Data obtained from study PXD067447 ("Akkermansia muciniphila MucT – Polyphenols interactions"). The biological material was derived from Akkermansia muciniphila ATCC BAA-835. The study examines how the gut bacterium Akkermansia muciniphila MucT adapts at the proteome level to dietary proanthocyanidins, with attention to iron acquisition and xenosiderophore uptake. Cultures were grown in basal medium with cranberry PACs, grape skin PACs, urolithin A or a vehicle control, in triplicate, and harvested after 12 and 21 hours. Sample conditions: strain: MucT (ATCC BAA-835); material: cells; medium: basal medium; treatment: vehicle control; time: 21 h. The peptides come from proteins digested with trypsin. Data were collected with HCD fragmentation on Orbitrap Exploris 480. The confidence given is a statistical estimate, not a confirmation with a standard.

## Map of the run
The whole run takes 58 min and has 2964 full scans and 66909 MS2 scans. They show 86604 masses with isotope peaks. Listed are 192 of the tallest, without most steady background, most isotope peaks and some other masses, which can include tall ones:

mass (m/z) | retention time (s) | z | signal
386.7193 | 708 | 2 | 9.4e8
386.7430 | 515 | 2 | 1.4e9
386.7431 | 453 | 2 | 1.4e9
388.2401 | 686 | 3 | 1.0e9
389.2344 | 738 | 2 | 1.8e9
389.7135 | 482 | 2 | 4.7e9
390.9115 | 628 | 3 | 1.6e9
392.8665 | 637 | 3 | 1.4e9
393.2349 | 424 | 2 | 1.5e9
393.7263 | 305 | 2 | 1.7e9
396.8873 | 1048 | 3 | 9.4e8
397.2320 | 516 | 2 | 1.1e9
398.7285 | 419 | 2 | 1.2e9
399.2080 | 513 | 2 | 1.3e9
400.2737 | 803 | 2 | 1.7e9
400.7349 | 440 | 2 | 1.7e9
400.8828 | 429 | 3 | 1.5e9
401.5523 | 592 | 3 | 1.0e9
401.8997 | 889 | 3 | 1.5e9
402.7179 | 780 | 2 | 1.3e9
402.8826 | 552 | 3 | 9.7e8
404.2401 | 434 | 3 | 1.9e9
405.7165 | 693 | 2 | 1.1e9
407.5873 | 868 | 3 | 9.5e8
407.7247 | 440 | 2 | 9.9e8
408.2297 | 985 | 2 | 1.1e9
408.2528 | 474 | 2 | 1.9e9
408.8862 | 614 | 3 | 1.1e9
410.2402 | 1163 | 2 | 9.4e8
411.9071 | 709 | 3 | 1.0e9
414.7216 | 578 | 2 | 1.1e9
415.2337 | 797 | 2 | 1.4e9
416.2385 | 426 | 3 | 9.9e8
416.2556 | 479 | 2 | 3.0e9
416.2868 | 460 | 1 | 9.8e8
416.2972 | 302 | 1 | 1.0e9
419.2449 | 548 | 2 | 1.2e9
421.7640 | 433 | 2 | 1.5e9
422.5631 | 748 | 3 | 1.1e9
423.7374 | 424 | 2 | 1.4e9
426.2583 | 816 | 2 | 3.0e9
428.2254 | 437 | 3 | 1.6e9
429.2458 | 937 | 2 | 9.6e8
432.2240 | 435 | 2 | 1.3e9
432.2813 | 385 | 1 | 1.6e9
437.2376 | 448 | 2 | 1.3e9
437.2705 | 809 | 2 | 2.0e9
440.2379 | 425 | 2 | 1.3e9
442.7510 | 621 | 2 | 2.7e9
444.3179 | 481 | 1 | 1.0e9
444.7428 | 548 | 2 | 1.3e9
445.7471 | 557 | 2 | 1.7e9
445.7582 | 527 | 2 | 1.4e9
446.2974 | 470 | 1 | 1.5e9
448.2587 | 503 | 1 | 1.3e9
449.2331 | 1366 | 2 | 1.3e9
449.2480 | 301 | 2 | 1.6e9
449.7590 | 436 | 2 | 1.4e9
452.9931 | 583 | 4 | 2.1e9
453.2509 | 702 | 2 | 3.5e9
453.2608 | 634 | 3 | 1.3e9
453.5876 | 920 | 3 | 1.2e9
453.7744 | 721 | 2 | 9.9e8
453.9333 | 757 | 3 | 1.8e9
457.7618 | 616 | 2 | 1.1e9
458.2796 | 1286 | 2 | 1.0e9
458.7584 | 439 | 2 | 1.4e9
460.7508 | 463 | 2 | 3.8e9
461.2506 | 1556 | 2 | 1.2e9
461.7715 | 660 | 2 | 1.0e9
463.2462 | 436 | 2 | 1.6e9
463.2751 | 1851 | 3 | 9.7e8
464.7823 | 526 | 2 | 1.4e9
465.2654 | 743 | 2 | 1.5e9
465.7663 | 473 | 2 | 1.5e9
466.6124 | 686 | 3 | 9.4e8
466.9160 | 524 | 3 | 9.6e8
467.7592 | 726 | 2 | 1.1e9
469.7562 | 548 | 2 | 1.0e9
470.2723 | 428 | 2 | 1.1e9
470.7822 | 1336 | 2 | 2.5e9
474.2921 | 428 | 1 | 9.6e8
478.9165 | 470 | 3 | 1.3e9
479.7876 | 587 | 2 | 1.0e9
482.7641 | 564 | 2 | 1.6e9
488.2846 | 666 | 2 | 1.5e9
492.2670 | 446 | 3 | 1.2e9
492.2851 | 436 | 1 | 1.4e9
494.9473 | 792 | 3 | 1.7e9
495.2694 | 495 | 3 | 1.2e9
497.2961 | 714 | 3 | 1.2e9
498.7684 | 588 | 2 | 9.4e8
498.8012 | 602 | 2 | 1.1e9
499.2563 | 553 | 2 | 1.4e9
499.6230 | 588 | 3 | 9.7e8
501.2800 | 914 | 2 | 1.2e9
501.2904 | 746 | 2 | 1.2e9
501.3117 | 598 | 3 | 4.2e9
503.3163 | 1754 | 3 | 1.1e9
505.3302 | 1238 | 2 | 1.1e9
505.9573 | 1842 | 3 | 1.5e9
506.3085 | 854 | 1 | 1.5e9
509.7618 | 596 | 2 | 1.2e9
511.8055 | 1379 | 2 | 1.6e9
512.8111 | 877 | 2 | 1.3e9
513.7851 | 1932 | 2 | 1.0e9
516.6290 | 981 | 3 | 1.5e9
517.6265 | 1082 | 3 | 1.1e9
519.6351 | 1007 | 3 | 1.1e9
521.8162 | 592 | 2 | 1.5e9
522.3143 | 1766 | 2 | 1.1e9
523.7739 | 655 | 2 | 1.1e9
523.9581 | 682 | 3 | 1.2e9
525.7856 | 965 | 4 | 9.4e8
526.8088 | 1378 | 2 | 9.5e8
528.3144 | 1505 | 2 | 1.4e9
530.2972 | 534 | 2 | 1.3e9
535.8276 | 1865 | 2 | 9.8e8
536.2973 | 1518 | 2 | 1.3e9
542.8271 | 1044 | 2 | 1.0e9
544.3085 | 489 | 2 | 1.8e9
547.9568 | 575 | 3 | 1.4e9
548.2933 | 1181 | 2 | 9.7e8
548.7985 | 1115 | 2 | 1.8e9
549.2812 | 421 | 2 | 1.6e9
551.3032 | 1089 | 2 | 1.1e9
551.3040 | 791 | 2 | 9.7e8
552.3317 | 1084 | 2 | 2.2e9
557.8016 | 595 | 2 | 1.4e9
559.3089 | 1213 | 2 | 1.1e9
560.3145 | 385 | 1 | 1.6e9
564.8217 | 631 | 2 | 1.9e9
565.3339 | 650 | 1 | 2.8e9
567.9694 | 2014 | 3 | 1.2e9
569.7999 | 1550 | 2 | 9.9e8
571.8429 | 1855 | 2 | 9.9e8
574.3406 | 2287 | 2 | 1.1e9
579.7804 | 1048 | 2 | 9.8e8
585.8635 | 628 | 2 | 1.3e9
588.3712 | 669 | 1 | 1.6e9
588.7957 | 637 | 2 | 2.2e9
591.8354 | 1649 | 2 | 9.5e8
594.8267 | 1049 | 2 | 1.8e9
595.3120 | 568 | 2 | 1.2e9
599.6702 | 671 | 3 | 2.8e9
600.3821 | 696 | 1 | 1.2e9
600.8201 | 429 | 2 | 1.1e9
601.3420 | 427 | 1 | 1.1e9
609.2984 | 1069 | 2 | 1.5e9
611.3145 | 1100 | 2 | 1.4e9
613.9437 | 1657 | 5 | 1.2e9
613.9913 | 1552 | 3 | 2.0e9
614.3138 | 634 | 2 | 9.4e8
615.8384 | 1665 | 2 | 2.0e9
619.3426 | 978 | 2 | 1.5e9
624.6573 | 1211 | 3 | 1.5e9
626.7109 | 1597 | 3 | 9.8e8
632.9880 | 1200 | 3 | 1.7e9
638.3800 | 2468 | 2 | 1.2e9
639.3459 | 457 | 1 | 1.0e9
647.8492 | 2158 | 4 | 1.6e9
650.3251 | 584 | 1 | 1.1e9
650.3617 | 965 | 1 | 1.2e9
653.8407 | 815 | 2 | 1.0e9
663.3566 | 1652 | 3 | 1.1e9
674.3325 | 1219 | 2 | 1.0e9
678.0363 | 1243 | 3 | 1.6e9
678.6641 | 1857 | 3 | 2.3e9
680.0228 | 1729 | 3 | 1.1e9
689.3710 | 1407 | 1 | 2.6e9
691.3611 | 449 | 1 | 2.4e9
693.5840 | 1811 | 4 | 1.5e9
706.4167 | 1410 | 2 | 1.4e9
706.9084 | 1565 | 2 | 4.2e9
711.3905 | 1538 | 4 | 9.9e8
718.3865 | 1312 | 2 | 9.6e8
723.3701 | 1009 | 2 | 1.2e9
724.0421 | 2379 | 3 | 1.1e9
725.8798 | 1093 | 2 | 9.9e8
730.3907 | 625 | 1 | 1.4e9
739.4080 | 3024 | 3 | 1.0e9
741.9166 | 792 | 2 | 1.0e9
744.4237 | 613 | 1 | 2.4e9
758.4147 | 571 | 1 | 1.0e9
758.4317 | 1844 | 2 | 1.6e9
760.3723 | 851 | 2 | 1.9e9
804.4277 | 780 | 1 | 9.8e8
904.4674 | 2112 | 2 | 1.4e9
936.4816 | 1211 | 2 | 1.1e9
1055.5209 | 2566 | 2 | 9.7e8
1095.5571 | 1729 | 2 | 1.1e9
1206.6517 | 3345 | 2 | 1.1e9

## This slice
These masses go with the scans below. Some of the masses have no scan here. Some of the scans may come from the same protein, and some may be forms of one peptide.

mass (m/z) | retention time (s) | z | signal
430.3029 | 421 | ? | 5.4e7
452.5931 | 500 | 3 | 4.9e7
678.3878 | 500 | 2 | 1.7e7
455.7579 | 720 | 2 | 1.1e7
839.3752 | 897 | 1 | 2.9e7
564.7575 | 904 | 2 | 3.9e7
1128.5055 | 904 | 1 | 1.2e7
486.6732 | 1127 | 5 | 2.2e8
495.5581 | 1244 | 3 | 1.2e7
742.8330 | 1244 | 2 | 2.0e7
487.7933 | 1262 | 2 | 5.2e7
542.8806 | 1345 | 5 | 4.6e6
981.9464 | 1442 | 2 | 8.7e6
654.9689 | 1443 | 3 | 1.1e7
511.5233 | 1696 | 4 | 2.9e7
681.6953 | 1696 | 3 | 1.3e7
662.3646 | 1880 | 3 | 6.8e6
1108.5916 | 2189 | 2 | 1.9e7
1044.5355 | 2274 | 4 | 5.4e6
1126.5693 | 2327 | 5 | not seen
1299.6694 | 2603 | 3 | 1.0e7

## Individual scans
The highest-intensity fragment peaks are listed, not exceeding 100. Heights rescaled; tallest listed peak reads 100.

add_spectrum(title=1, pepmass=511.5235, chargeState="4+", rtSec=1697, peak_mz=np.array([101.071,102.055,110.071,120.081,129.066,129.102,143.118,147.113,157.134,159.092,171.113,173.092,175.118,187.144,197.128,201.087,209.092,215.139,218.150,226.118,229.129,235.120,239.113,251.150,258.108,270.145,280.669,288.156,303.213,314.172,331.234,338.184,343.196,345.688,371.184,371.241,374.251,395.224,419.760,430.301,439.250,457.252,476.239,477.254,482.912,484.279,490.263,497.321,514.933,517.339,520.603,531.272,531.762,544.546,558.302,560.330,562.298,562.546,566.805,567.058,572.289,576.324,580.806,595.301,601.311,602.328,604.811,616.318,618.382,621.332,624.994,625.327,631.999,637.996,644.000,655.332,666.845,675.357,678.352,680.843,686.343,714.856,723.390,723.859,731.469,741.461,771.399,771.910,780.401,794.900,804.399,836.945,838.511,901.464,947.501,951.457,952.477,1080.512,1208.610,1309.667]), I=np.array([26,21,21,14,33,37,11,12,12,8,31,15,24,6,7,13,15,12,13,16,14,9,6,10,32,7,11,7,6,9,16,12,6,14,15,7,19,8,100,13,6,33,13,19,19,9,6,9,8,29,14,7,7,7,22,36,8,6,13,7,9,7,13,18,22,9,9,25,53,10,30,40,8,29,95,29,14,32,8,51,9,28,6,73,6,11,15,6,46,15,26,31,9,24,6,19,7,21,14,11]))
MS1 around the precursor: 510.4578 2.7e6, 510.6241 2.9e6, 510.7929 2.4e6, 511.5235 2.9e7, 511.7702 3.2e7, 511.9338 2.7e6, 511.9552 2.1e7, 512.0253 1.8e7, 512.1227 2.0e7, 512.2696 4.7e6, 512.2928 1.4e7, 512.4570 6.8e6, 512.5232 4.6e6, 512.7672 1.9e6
Match: LGAELLHTKEFEDWAKR
ID confidence: secure, 99%
Source protein: Uncharacterized protein (Amuc_1034, B2UQX5)
Explained peaks:
internal GA-CO: 101.071
immonium E: 102.055
immonium H: 110.071
immonium F: 120.081
internal GA: 129.066
a2: 143.118
immonium W: 159.092
b2: 171.113
internal AE-CO: 173.092
y1: 175.118
internal AE: 201.087
internal HT: 239.113
internal LH: 251.150
internal GAE: 258.108
y4(2+): 280.669
y2: 303.213
internal AEL: 314.172
y5(2+): 338.184
y3: 374.251
y7(2+): 476.239
y11(3+): 482.912
b5: 484.279
y12(3+): 520.603
y13(3+): 558.302
y4: 560.330
y14(3+): 601.311
y9(2+): 604.811
y15(3+): 624.994
y15(3+) iso1: 625.327
y16(3+): 644.000
y10(2+): 655.332
y5: 675.357
y11-H2O(2+): 714.856
y11(2+): 723.859
y12-H2O(2+): 771.399
y12(2+): 780.401
y6: 804.399
y13(2+): 836.945
y14(2+): 901.464
y7: 951.457
y8: 1080.512
y9: 1208.610
y10: 1309.667

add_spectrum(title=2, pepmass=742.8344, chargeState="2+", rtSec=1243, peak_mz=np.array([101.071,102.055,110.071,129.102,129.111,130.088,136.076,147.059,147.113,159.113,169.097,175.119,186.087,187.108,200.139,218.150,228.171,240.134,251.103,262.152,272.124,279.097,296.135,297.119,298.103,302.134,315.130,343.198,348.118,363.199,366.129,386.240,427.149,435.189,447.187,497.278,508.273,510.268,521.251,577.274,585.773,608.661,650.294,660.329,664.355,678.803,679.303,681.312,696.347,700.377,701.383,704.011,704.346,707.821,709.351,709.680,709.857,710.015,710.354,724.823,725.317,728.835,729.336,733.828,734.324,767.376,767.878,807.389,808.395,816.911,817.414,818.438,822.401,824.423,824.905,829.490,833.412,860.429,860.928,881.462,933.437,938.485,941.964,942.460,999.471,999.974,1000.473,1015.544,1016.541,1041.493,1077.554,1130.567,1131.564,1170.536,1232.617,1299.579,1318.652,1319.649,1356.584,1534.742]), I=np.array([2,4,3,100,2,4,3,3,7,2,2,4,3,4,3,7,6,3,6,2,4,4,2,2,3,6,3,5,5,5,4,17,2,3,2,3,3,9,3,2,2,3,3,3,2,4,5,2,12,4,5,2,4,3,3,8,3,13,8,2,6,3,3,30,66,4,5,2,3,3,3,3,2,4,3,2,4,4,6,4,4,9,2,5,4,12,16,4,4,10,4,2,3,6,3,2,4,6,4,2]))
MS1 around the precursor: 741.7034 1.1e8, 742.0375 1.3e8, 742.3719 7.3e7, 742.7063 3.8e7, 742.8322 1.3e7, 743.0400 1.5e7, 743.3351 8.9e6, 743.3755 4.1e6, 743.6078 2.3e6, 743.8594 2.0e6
Match: QGEECGGKWFTSR
ID confidence: secure, 99%
Source protein: Uncharacterized protein (Amuc_1169, B2URA9)
Explained peaks:
a1: 101.071
immonium E: 102.055
y1: 175.119
b2: 186.087
y2: 262.152
b3-H2O: 297.119
b3-NH3: 298.103
b3: 315.130
y3: 363.199
b4-NH3: 427.149
y4: 510.268
y9(2+): 521.251
y10(2+): 585.773
y11(2+): 650.294
y12(2+): 678.803
y12(2+) iso1: 679.303
y5: 696.347
prec-H2O(2+): 733.828
prec-NH3(2+): 734.324
y7: 881.462
y8: 938.485
y9: 1041.493
y10: 1170.536
y11: 1299.579
Probably co-isolated: VKDYSVDVSTDGEKWQPAAK [z=3] - y1 147.113, y2 218.150, b2 228.171, b3 343.198, y4 386.240, y6 700.377, b7 807.389

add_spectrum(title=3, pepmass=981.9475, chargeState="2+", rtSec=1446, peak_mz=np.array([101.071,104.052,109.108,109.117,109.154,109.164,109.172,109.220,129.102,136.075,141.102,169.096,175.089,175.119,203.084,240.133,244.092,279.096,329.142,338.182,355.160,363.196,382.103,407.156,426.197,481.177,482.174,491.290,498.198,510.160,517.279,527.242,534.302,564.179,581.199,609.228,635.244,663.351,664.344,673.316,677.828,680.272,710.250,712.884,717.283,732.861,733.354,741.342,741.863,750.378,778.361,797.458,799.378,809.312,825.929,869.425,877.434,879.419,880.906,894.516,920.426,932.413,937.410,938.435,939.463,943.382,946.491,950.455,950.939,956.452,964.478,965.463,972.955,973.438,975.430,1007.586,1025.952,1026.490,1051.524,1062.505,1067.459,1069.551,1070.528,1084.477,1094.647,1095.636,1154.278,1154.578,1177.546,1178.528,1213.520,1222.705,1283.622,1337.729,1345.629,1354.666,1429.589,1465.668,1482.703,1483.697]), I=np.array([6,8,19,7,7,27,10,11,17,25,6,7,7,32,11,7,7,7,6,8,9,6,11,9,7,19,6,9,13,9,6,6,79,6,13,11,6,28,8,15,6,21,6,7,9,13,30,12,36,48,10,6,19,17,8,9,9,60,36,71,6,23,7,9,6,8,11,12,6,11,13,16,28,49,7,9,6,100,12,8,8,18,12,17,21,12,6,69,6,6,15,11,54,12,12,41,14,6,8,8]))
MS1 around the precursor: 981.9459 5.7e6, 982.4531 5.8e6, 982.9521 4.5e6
Match: VCYDQAEKFESEPVYR
ID confidence: secure, 99%
Source protein: Uncharacterized protein (Amuc_1034, B2UQX5)
Explained peaks:
immonium Q: 101.071
immonium Y: 136.075
a2: 175.089
y1: 175.119
b2: 203.084
internal DQ: 244.092
internal YD: 279.096
y2: 338.182
internal CYD: 382.103
internal YDQ: 407.156
b4: 481.177
y4-NH3: 517.279
y4: 534.302
b5: 609.228
y5: 663.351
y11(2+): 677.828
b6: 680.272
y12-H2O(2+): 732.861
y6-NH3: 733.354
y12(2+): 741.863
y6: 750.378
y13(2+): 799.378
b7: 809.312
y7: 879.419
y14(2+): 880.906
y15(2+): 932.413
b8: 937.410
prec-H2O(2+): 972.955
prec-NH3(2+): 973.438
y8: 1026.490
b9-NH3: 1067.459
b9: 1084.477
y9: 1154.578
b10: 1213.520
y10: 1283.622
y11: 1354.666
b12: 1429.589
y12: 1482.703
y12 iso1: 1483.697

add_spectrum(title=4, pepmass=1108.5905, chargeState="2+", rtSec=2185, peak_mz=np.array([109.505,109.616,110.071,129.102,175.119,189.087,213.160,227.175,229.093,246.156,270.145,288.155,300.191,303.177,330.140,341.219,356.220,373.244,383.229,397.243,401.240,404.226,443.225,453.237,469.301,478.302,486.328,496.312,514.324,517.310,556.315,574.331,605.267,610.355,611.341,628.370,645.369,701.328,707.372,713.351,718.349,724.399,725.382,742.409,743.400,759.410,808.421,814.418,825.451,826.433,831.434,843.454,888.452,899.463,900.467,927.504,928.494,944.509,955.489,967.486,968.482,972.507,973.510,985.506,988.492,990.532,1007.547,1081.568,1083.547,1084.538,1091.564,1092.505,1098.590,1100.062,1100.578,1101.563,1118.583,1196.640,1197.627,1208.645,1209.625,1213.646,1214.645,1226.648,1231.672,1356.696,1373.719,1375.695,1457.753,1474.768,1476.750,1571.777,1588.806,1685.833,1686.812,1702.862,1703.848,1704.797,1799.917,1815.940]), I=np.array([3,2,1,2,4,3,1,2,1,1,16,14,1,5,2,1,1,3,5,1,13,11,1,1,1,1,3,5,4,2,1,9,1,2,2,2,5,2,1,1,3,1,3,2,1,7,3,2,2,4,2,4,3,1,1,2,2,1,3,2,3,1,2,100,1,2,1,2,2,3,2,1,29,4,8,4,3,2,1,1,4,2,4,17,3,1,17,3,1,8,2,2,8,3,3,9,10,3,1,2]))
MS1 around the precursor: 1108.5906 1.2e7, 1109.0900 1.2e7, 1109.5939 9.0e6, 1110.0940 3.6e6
Match: TSVLLNNTFQLPENAGITGAR
ID confidence: secure, 99%
Source protein: Uncharacterized protein (Amuc_1169, B2URA9)
Explained peaks:
y1: 175.119
b2: 189.087
internal VL: 213.160
internal LL: 227.175
internal NN: 229.093
y2: 246.156
b3-H2O: 270.145
b3: 288.155
internal SVL: 300.191
y3: 303.177
internal NNT: 330.140
internal LLN: 341.219
a4: 373.244
b4-H2O: 383.229
b4: 401.240
y4: 404.226
internal LNNT: 443.225
a5: 486.328
b5-H2O: 496.312
b5: 514.324
y5: 517.310
y6-H2O: 556.315
y6: 574.331
b6-H2O: 610.355
b6-NH3: 611.341
b6: 628.370
y7: 645.369
b7-H2O: 724.399
b7-NH3: 725.382
b7: 742.409
y8: 759.410
b8-H2O: 825.451
b8-NH3: 826.433
b8: 843.454
y9: 888.452
y17-H2O(2+): 899.463
y10-NH3: 968.482
b9-H2O: 972.507
y10: 985.506
b9: 990.532
y11-NH3: 1081.568
y11: 1098.590
b10-H2O: 1100.578
b10-NH3: 1101.563
b10: 1118.583
y12-H2O: 1208.645
y12-NH3: 1209.625
b11-NH3: 1214.645
y12: 1226.648
b11: 1231.672
y13-NH3: 1356.696
y13: 1373.719
b13: 1457.753
y14: 1474.768
y15: 1588.806
y16-NH3: 1685.833
y16: 1702.862
y17: 1815.940

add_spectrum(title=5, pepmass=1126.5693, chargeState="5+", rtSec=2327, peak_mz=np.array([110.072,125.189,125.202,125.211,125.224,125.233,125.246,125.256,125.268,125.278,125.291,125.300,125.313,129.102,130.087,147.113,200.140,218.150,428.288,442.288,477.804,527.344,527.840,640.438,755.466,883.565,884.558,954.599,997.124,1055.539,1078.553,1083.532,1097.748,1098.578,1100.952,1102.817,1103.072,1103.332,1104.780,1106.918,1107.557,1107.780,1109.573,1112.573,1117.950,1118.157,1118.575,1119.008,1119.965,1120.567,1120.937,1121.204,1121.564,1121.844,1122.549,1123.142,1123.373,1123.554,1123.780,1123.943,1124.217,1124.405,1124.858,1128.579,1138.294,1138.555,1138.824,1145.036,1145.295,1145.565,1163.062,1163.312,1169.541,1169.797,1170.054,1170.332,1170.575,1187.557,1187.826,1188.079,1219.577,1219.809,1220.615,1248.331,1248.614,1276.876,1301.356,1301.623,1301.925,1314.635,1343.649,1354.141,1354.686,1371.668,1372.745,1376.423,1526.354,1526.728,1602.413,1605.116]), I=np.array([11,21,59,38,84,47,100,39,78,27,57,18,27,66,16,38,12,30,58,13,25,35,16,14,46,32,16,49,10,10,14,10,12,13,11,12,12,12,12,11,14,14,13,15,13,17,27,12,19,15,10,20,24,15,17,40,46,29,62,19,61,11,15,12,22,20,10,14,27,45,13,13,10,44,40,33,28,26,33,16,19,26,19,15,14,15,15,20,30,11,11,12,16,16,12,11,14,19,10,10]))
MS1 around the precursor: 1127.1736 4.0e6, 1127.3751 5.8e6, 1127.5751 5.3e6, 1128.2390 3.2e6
Match: no confident match

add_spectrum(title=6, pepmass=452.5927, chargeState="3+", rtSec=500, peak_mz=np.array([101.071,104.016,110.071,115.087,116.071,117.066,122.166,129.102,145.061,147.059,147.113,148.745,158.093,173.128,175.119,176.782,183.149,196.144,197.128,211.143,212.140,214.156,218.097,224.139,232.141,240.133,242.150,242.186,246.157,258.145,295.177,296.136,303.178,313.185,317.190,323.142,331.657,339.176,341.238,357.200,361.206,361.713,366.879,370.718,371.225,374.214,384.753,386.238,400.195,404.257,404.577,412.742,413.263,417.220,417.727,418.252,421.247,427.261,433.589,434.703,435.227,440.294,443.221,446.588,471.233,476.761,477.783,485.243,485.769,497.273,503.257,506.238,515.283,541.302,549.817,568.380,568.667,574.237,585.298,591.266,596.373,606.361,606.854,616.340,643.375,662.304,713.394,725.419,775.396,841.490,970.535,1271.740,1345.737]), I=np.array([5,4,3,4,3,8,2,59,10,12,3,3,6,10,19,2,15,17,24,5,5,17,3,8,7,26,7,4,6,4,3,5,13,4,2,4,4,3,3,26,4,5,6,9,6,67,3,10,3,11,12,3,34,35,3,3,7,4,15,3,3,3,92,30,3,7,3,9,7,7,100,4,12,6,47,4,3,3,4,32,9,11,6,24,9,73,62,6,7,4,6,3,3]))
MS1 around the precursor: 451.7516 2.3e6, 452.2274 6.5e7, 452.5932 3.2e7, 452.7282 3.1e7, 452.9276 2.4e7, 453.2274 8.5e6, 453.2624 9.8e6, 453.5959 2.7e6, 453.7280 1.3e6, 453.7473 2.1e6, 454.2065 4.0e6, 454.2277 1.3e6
Match: GSIKEKPIEGAAR
ID confidence: secure, 99%
Source protein: Uncharacterized protein (Amuc_1169, B2URA9)
Explained peaks:
a2: 117.066
b2: 145.061
y1-NH3: 158.093
y1: 175.119
internal PI-CO: 183.149
internal PI: 211.143
b3-H2O: 240.133
internal IK: 242.186
y2: 246.157
b3: 258.145
b6-H2O(2+): 313.185
y3: 317.190
y7(2+): 357.200
b7-H2O(2+): 361.713
y10(3+): 366.879
b7(2+): 370.718
y4: 374.214
b4: 386.238
y11(3+): 404.577
b8-H2O(2+): 418.252
y8(2+): 421.247
b8(2+): 427.261
y12(3+): 433.589
prec-H2O(3+): 446.588
y9-H2O(2+): 476.761
y5-H2O: 485.243
y9(2+): 485.769
b5-H2O: 497.273
y5: 503.257
b5: 515.283
y10-NH3(2+): 541.302
y10(2+): 549.817
y11(2+): 606.361
y6: 616.340
b6: 643.375
y7: 713.394
y8: 841.490
y9: 970.535

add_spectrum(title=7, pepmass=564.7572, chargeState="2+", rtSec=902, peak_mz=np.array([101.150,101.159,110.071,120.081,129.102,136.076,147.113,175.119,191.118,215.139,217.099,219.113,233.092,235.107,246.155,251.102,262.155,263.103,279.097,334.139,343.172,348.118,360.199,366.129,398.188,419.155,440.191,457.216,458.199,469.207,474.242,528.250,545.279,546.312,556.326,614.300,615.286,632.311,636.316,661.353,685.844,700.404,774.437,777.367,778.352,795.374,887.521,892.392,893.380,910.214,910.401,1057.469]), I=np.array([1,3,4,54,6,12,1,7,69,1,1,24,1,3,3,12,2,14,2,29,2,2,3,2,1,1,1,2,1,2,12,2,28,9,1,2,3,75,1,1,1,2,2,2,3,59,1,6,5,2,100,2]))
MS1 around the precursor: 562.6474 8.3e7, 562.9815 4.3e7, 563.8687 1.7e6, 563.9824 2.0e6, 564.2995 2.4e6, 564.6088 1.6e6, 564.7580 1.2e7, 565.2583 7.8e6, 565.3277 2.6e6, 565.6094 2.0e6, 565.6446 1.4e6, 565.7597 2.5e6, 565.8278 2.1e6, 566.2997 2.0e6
Match: AFDYSANNAR
ID confidence: secure, 99%
Source protein: Uncharacterized protein (Amuc_1169, B2URA9)
Explained peaks:
immonium F: 120.081
immonium Y: 136.076
y1: 175.119
a2: 191.118
b2: 219.113
internal YS-H2O: 233.092
internal FD-CO: 235.107
y2: 246.155
internal YS: 251.102
internal FD: 263.103
internal DY: 279.097
b3: 334.139
y3-NH3: 343.172
internal DYS-H2O: 348.118
y3: 360.199
internal DYS: 366.129
y7(2+): 398.188
y4-NH3: 457.216
y4: 474.242
y5-NH3: 528.250
y5: 545.279
y6-H2O: 614.300
y6-NH3: 615.286
y6: 632.311
y7-H2O: 777.367
y7-NH3: 778.352
y7: 795.374
y8-H2O: 892.392
y8-NH3: 893.380
y8: 910.401
y9: 1057.469

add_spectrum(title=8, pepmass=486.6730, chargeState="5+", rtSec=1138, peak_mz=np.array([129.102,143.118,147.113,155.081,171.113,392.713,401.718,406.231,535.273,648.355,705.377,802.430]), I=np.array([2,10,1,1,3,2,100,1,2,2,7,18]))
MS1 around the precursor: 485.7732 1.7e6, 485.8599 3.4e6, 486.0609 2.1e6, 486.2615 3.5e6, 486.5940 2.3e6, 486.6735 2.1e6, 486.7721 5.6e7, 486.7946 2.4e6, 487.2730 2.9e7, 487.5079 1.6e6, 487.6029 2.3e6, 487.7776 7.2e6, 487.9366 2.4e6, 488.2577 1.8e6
Match: unknown
Seems to contain ions of: GIPGIEGTTK [z=2] - y1 147.113, b2 171.113, y4 406.231, y5 535.273, y6 648.355, y7 705.377, y8 802.430

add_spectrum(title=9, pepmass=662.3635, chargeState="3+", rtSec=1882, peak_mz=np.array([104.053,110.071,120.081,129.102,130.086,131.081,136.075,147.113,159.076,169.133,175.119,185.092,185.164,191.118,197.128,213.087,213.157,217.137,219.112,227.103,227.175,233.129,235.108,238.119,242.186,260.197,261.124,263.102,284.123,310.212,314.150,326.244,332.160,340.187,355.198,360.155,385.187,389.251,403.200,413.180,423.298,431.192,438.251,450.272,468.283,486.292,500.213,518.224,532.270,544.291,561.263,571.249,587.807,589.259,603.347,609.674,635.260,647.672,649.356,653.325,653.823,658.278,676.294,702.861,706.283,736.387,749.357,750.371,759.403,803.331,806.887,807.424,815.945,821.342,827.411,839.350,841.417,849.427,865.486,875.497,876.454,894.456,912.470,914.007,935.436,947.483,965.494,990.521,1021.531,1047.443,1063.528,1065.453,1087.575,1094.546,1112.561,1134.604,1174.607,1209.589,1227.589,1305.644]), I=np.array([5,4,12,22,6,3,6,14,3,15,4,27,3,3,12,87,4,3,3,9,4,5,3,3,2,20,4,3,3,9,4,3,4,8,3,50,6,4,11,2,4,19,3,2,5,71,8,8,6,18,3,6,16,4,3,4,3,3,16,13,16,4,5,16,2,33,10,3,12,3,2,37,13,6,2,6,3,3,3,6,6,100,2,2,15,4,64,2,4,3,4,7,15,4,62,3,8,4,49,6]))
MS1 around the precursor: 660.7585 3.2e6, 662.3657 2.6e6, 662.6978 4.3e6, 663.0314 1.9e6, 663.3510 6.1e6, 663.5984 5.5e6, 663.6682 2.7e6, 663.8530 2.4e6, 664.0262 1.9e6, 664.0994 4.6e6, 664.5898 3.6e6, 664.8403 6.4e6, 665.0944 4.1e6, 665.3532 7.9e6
Match: GTPVLLVMSPDGSKVDTLR
ID confidence: secure, 99%
Source protein: Uncharacterized protein (Amuc_1034, B2UQX5)
Explained peaks:
immonium M: 104.053
a2: 131.081
b2: 159.076
y1: 175.119
b3-H2O: 238.119
b4: 355.198
y3: 389.251
y8(2+): 438.251
b5-H2O: 450.272
b5: 468.283
y10(2+): 544.291
y11(2+): 587.807
y5: 603.347
y17(3+): 609.674
y12(2+): 653.325
y12(2+) iso1: 653.823
y13(2+): 702.861
y14(2+): 759.403
y15-NH3(2+): 807.424
y15(2+): 815.945
y16(2+): 865.486
y8: 875.497
y17(2+): 914.007
y9: 990.521
y10: 1087.575
y11: 1174.607
y12: 1305.644

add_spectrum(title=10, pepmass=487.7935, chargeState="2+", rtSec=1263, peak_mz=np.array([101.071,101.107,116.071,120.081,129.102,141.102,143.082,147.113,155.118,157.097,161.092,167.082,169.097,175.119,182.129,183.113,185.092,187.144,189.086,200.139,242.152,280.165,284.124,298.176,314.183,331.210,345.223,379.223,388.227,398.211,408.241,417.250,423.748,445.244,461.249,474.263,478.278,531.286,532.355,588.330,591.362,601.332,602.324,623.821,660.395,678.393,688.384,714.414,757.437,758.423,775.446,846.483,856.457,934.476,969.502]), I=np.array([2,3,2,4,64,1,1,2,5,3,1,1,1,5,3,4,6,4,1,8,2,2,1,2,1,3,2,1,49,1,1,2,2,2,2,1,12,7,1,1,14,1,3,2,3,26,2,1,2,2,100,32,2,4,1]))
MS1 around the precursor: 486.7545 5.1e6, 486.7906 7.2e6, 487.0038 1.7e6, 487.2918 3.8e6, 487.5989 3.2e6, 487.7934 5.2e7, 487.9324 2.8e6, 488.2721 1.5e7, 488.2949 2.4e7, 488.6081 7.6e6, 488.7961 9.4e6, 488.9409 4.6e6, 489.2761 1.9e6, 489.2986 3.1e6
Match: KAPSLFGVR
ID confidence: secure, 99%
Source protein: Uncharacterized protein (Amuc_1034, B2UQX5)
Explained peaks:
a1: 101.107
immonium F: 120.081
internal GV-CO: 129.102
internal AP-CO: 141.102
internal GV: 157.097
internal PS-H2O: 167.082
internal AP: 169.097
y1: 175.119
b2-H2O: 182.129
b2-NH3: 183.113
internal PS: 185.092
b2: 200.139
b3-NH3: 280.165
internal PSL: 298.176
y3-NH3: 314.183
y3: 331.210
y7-H2O(2+): 379.223
y7(2+): 388.227
internal LFGV: 417.250
y8(2+): 423.748
internal PSLF: 445.244
y4-NH3: 461.249
y4: 478.278
y5: 591.362
internal PSLFGV: 601.332
y6: 678.393
y7-H2O: 757.437
y7-NH3: 758.423
y7: 775.446
y8: 846.483
Probably co-isolated: STVLKGGAFAGEGIR [z=3] - b2 189.086, y3 345.223, y5 531.286, y6 602.324, b8 714.414, y10 934.476

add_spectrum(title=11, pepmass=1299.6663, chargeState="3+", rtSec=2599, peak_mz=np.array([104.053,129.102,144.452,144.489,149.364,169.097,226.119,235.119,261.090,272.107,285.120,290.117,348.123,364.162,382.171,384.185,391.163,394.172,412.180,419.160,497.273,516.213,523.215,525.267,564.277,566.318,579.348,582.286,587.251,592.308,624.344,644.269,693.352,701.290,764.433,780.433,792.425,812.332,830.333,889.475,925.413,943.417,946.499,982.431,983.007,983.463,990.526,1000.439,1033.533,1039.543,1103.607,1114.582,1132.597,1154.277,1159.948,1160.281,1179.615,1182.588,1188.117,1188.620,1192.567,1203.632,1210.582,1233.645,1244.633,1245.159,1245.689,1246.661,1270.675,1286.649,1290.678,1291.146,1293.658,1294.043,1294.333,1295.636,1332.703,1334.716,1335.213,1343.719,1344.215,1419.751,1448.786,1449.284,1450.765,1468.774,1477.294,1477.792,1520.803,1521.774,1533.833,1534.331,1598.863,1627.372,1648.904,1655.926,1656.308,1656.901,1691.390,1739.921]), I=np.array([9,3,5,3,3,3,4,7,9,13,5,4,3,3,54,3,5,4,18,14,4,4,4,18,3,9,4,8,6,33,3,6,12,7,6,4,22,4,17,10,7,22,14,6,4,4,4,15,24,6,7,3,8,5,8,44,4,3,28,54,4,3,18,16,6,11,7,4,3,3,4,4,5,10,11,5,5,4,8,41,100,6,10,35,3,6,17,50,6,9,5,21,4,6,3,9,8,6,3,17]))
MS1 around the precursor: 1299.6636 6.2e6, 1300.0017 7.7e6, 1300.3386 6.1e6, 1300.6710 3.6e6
Match: ASMEPAGGELGPIPTLPSIN[+0.9840]WEKTSVTVSGPVTPLPHE
ID confidence: favoured, 75%
Also possible: ASMEPAGGELGPIPTLPSINWEKTSVTVSGPVTPLPHE with an M+1 precursor (outside chance, 15%)
Source protein: Uncharacterized protein (Amuc_1169, B2URA9)
Explained peaks (first sequence):
immonium M: 104.053
internal PA: 169.097
internal PAG: 226.119
internal PH: 235.119
internal ME: 261.090
b3-H2O: 272.107
y2: 285.120
b3: 290.117
internal SME: 348.123
y3-H2O: 364.162
y3: 382.171
a4: 391.163
internal PAGGE: 412.180
b4: 419.160
b5: 516.213
internal PAGGEL: 525.267
b6: 587.251
y5: 592.308
b7: 644.269
y6: 693.352
b8: 701.290
y7: 792.425
b9-H2O: 812.332
b9: 830.333
y8: 889.475
b10-H2O: 925.413
b10: 943.417
y9: 946.499
b11-H2O: 982.431
b11: 1000.439
y10: 1033.533
y11-H2O: 1114.582
y11: 1132.597
y22-H2O(2+): 1179.615
a13: 1182.588
y22(2+): 1188.620
b13-H2O: 1192.567
b13: 1210.582
y12: 1233.645
y23(2+): 1245.159
y24-H2O(2+): 1286.649
prec-H2O(3+): 1293.658
y13: 1332.703
y25-H2O(2+): 1335.213
y25(2+): 1344.215
y14: 1419.751
y27(2+): 1449.284
y28-H2O(2+): 1468.774
y28(2+): 1477.792
y15: 1520.803
b16: 1521.774
y29(2+): 1534.331
y30(2+): 1598.863
y31(2+): 1627.372
y16: 1648.904
y33(2+): 1691.390
y34(2+): 1739.921

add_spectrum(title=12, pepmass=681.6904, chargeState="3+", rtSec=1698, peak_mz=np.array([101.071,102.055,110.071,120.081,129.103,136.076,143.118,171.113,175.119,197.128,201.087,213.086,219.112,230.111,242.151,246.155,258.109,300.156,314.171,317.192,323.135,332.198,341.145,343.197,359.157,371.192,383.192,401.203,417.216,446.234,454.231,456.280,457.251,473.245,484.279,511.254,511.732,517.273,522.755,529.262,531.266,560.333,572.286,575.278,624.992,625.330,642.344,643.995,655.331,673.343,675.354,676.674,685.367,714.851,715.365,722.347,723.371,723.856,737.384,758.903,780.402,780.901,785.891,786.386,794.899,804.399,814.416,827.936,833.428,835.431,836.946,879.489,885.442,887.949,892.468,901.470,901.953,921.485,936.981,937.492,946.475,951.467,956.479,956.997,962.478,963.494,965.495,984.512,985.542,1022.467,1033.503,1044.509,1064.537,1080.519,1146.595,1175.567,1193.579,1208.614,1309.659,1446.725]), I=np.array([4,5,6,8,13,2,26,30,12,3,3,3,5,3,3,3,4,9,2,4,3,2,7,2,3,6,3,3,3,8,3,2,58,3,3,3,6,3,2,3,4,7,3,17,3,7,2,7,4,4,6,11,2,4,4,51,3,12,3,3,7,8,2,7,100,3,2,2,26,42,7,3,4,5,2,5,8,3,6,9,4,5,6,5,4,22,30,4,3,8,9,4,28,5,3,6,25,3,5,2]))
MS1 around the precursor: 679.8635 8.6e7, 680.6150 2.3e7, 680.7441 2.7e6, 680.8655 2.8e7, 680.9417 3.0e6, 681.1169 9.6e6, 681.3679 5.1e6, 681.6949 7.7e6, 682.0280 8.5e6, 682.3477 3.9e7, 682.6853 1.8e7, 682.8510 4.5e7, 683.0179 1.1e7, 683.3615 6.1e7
The same neutral mass as scan 1, at another charge and at about the same time. Shared peaks include scan 1's y10, y10(2+), y11(2+), y12(2+), y13(2+), y14(2+), y15(3+) and y16(3+).
Match: LGAELLHTKEFEDWAKR
ID confidence: probable, 90%
Source protein: Uncharacterized protein (Amuc_1034, B2UQX5)
Explained peaks:
immonium E: 102.055
immonium H: 110.071
immonium F: 120.081
a2: 143.118
b2: 171.113
y1: 175.119
b3: 242.151
internal GAE: 258.109
internal AEL: 314.171
a4: 343.197
b4: 371.192
a5: 456.280
b5: 484.279
y4: 560.333
y15(3+): 624.992
y15(3+) iso1: 625.330
y16(3+): 643.995
y10(2+): 655.331
y5: 675.354
y11-H2O(2+): 714.851
y11(2+): 723.856
y12(2+): 780.402
y12(2+) iso1: 780.901
y6-H2O: 786.386
y6: 804.399
y13-H2O(2+): 827.936
b14(2+): 835.431
y13(2+): 836.946
y14-H2O(2+): 892.468
y14(2+): 901.470
y15(2+): 936.981
y7: 951.467
y16-H2O(2+): 956.479
y16-NH3(2+): 956.997
y16(2+): 965.495
y8: 1080.519
y9: 1208.614
y10: 1309.659
y11: 1446.725
Probably co-isolated: AVETQLFEEAAR [z=2] - y2 246.155, b3 300.156, y3 317.192, b4 401.203, y4 446.234, b5 529.262, y5 575.278, b6 642.344, y6 722.347, y8 963.494, y9 1064.537, y10 1193.579

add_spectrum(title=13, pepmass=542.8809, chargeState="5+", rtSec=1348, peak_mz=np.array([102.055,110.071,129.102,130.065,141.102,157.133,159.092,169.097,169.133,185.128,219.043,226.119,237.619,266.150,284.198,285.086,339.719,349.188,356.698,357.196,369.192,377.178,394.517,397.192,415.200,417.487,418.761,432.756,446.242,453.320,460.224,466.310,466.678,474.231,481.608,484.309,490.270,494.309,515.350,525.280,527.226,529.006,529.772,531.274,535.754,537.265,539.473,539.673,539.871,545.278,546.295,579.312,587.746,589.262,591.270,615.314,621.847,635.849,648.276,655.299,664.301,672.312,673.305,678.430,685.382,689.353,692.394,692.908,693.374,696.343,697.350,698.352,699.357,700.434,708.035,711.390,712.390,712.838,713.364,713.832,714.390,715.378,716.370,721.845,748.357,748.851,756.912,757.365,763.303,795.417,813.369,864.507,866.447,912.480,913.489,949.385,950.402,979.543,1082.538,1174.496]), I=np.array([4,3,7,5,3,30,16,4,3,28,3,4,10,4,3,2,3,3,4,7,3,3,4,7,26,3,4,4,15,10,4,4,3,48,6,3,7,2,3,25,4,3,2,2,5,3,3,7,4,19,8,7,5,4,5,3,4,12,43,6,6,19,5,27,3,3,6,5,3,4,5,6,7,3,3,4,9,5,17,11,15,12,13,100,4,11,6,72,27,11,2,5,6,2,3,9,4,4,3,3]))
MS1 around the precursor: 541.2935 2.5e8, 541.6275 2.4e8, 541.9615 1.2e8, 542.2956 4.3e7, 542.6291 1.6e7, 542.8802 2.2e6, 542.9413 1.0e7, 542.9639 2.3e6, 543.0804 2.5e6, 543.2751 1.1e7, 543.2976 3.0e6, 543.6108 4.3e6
Match: RLSLEDRTWLLEQKESHENNGR
ID confidence: probable, 90%
Source protein: Uncharacterized protein (Amuc_1034, B2UQX5)
Explained peaks:
immonium E: 102.055
immonium H: 110.071
immonium W: 159.092
y4: 460.224
y9(2+): 535.754
prec-NH3(5+): 539.473
prec-NH3(5+) iso1: 539.673
prec-NH3(5+) iso2: 539.871
b9(2+): 579.312
y5: 589.262
y10-NH3(2+): 591.270
b10(2+): 635.849
y11-H2O(2+): 655.299
y11(2+): 664.301
b11(2+): 692.394
b6-NH3: 697.350
b17(3+): 708.035
b6: 714.390
b12(2+): 756.912
y7: 813.369

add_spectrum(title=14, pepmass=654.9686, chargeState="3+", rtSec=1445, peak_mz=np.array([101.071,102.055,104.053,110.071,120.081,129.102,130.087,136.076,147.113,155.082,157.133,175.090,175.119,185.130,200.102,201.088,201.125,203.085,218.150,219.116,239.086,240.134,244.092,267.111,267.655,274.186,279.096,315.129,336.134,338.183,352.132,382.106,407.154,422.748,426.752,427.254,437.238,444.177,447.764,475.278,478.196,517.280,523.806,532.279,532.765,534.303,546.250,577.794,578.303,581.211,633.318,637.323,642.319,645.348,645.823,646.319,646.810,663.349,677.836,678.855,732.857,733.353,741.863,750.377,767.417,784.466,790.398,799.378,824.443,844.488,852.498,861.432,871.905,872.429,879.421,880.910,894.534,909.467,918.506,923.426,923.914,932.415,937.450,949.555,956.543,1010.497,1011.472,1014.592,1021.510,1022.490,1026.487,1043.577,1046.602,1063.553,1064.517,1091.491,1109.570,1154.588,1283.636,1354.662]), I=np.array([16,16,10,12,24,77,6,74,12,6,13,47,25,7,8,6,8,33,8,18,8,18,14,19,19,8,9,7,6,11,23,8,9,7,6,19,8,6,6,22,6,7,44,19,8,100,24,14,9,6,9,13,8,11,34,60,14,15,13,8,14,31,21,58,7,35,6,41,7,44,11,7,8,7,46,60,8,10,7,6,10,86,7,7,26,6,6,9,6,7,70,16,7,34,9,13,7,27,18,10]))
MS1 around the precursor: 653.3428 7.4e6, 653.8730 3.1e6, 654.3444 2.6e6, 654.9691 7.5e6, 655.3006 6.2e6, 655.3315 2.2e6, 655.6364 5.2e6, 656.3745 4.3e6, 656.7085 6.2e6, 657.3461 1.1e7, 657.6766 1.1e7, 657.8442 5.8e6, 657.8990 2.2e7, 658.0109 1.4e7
The same neutral mass as scan 3, in a different charge state and at about the same time. Shared peaks include scan 3's y9, y10, y11, y11(2+), y12(2+), y13(2+), y14(2+) and y15(2+).
Match: VCYDQAEKFESEPVYR
ID confidence: secure, 99%
Source protein: Uncharacterized protein (Amuc_1034, B2UQX5)
Explained peaks:
immonium Q: 101.071
immonium E: 102.055
immonium F: 120.081
immonium Y: 136.076
a2: 175.090
y1: 175.119
internal QA: 200.102
internal AE: 201.088
b2: 203.085
internal DQ: 244.092
y4(2+): 267.655
internal YD: 279.096
internal DQA: 315.129
y2: 338.183
internal CYD: 382.106
internal YDQ: 407.154
internal YDQA: 478.196
y4-NH3: 517.280
y4: 534.303
y9(2+): 577.794
y10-H2O(2+): 633.318
y10(2+): 642.319
y5-NH3: 646.319
y5: 663.349
y11(2+): 677.836
y12-H2O(2+): 732.857
y6-NH3: 733.353
y12(2+): 741.863
y6: 750.377
y13(2+): 799.378
y14-H2O(2+): 871.905
y7: 879.421
y14(2+): 880.910
y15(2+): 932.415
y8: 1026.487
y9: 1154.588
y10: 1283.636
y11: 1354.662

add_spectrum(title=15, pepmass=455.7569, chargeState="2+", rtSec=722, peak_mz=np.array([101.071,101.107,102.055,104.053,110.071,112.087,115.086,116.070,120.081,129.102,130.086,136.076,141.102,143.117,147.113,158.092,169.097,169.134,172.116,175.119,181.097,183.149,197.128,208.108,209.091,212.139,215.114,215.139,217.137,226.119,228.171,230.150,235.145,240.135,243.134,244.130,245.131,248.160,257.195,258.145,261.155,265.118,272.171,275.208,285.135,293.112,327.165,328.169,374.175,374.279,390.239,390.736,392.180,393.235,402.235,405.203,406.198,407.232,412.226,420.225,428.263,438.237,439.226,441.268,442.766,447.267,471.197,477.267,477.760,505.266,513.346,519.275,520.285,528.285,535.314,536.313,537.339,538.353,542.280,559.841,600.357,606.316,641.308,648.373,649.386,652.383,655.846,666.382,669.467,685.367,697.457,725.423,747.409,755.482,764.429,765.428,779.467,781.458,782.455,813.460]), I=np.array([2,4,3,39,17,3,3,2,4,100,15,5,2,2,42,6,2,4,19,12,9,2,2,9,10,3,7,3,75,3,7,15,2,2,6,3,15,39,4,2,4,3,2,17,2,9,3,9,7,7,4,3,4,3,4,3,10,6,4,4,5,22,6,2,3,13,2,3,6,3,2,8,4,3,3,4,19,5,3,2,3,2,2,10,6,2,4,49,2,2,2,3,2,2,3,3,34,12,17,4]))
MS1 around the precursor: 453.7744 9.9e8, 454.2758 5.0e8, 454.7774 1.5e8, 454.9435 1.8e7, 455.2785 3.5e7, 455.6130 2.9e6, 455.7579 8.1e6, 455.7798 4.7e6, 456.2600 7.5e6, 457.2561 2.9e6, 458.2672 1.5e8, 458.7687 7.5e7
Match: MLEYVKK
ID confidence: secure, 99%
Source protein: Uncharacterized protein (Amuc_1034, B2UQX5)
Explained peaks:
immonium K: 101.107
immonium E: 102.055
immonium M: 104.053
y1-H2O: 129.102
y1-NH3: 130.086
immonium Y: 136.076
y1: 147.113
a2: 217.137
b2: 245.131
y2-H2O: 257.195
y2: 275.208
b3: 374.175
y3: 374.279
y6(2+): 390.239
internal EYV: 392.180
internal LEY: 406.198
internal LEYV: 505.266
y4: 537.339
y5-H2O: 648.373
y5: 666.382
y6: 779.467

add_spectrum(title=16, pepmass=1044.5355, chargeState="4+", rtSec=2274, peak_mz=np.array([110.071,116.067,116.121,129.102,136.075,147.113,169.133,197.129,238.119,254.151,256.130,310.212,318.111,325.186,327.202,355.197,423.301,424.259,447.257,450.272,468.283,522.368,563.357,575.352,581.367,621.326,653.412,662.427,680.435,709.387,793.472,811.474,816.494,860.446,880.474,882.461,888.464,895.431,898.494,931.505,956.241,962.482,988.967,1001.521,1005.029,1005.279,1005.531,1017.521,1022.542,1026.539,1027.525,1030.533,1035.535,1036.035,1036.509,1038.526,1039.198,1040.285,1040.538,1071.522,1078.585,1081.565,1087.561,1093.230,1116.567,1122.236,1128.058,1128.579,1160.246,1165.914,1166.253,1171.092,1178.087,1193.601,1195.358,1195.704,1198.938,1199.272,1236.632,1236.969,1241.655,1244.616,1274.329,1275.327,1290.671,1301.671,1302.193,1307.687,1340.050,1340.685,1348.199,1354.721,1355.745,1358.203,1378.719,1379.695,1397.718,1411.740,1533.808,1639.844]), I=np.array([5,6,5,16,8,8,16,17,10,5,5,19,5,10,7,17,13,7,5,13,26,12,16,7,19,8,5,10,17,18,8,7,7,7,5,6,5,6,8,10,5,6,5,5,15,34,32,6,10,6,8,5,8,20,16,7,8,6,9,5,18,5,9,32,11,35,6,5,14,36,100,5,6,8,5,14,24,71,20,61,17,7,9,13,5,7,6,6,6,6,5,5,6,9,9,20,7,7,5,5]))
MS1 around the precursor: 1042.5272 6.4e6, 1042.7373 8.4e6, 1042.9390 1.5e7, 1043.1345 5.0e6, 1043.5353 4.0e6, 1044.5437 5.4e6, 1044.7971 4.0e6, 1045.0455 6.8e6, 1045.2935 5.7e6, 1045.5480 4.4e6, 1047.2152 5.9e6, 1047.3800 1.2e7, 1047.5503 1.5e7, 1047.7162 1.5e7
Match: GTPVLLVMSPDGSKVDTLRGYYTGQNALYFDQIKNSVK
ID confidence: probable, 90%
Source protein: Uncharacterized protein (Amuc_1034, B2UQX5)
Explained peaks:
y1-H2O: 129.102
immonium Y: 136.075
y1: 147.113
b3-H2O: 238.119
b3: 256.130
internal PVL: 310.212
a4: 327.202
b4: 355.197
y4: 447.257
b5-H2O: 450.272
b5: 468.283
internal PVLLV: 522.368
b6-H2O: 563.357
y5: 575.352
b6: 581.367
y10(2+): 621.326
b7-H2O: 662.427
b7: 680.435
b8-H2O: 793.472
b8: 811.474
y7: 816.494
y22(3+): 860.446
y36(4+): 1005.029
y36(4+) iso1: 1005.279
y36(4+) iso2: 1005.531
y27(3+): 1022.542
prec-NH3(4+): 1040.285
prec-NH3(4+) iso1: 1040.538
y9: 1078.585
y29(3+): 1093.230
y30(3+): 1122.236
y31(3+): 1165.914
y31(3+) iso1: 1166.253
y32(3+): 1198.938
y32(3+) iso1: 1199.272
y33(3+): 1236.632
y33(3+) iso1: 1236.969
y10: 1241.655
y34(3+): 1274.329

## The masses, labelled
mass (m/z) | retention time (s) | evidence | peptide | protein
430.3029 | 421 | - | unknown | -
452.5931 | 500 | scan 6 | GSIKEKPIEGAAR | Uncharacterized protein (B2URA9)
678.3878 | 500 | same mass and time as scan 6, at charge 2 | GSIKEKPIEGAAR | Uncharacterized protein (B2URA9)
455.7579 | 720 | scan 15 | MLEYVKK | Uncharacterized protein (B2UQX5)
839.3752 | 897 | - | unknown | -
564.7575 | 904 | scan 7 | AFDYSANNAR | Uncharacterized protein (B2URA9)
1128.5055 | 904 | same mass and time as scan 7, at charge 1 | AFDYSANNAR | Uncharacterized protein (B2URA9)
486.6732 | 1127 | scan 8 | unknown | -
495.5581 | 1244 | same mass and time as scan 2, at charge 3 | QGEECGGKWFTSR | Uncharacterized protein (B2URA9)
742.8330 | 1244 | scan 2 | QGEECGGKWFTSR | Uncharacterized protein (B2URA9)
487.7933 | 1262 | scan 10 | KAPSLFGVR | Uncharacterized protein (B2UQX5)
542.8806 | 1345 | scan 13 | RLSLEDRTWLLEQKESHENNGR | Uncharacterized protein (B2UQX5)
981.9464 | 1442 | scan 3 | VCYDQAEKFESEPVYR | Uncharacterized protein (B2UQX5)
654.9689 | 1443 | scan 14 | VCYDQAEKFESEPVYR | Uncharacterized protein (B2UQX5)
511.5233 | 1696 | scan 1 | LGAELLHTKEFEDWAKR | Uncharacterized protein (B2UQX5)
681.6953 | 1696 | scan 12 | LGAELLHTKEFEDWAKR | Uncharacterized protein (B2UQX5)
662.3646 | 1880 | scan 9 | GTPVLLVMSPDGSKVDTLR | Uncharacterized protein (B2UQX5)
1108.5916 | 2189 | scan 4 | TSVLLNNTFQLPENAGITGAR | Uncharacterized protein (B2URA9)
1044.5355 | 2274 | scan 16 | GTPVLLVMSPDGSKVDTLRGYYTGQNALYFDQIKNSVK | Uncharacterized protein (B2UQX5)
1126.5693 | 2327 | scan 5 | unknown | -
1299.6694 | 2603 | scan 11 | ASMEPAGGELGPIPTLPSIN[+0.9840]WEKTSVTVSGPVTPLPHE (uncertain) | Uncharacterized protein (B2URA9)

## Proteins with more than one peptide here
- Scans 1, 3, 9, 10, 12, 13, 14, 15 and 16: 7 peptides of Uncharacterized protein (Amuc_1034, B2UQX5). These scans cover residues 145-161, 166-181, 186-238 and 297-318 of its 327 residues.
- Scans 2, 4, 6, 7 and 11: 5 peptides of Uncharacterized protein (Amuc_1169, B2URA9). These scans cover residues 42-51, 356-376, 382-407 and 490-527 of its 527 residues.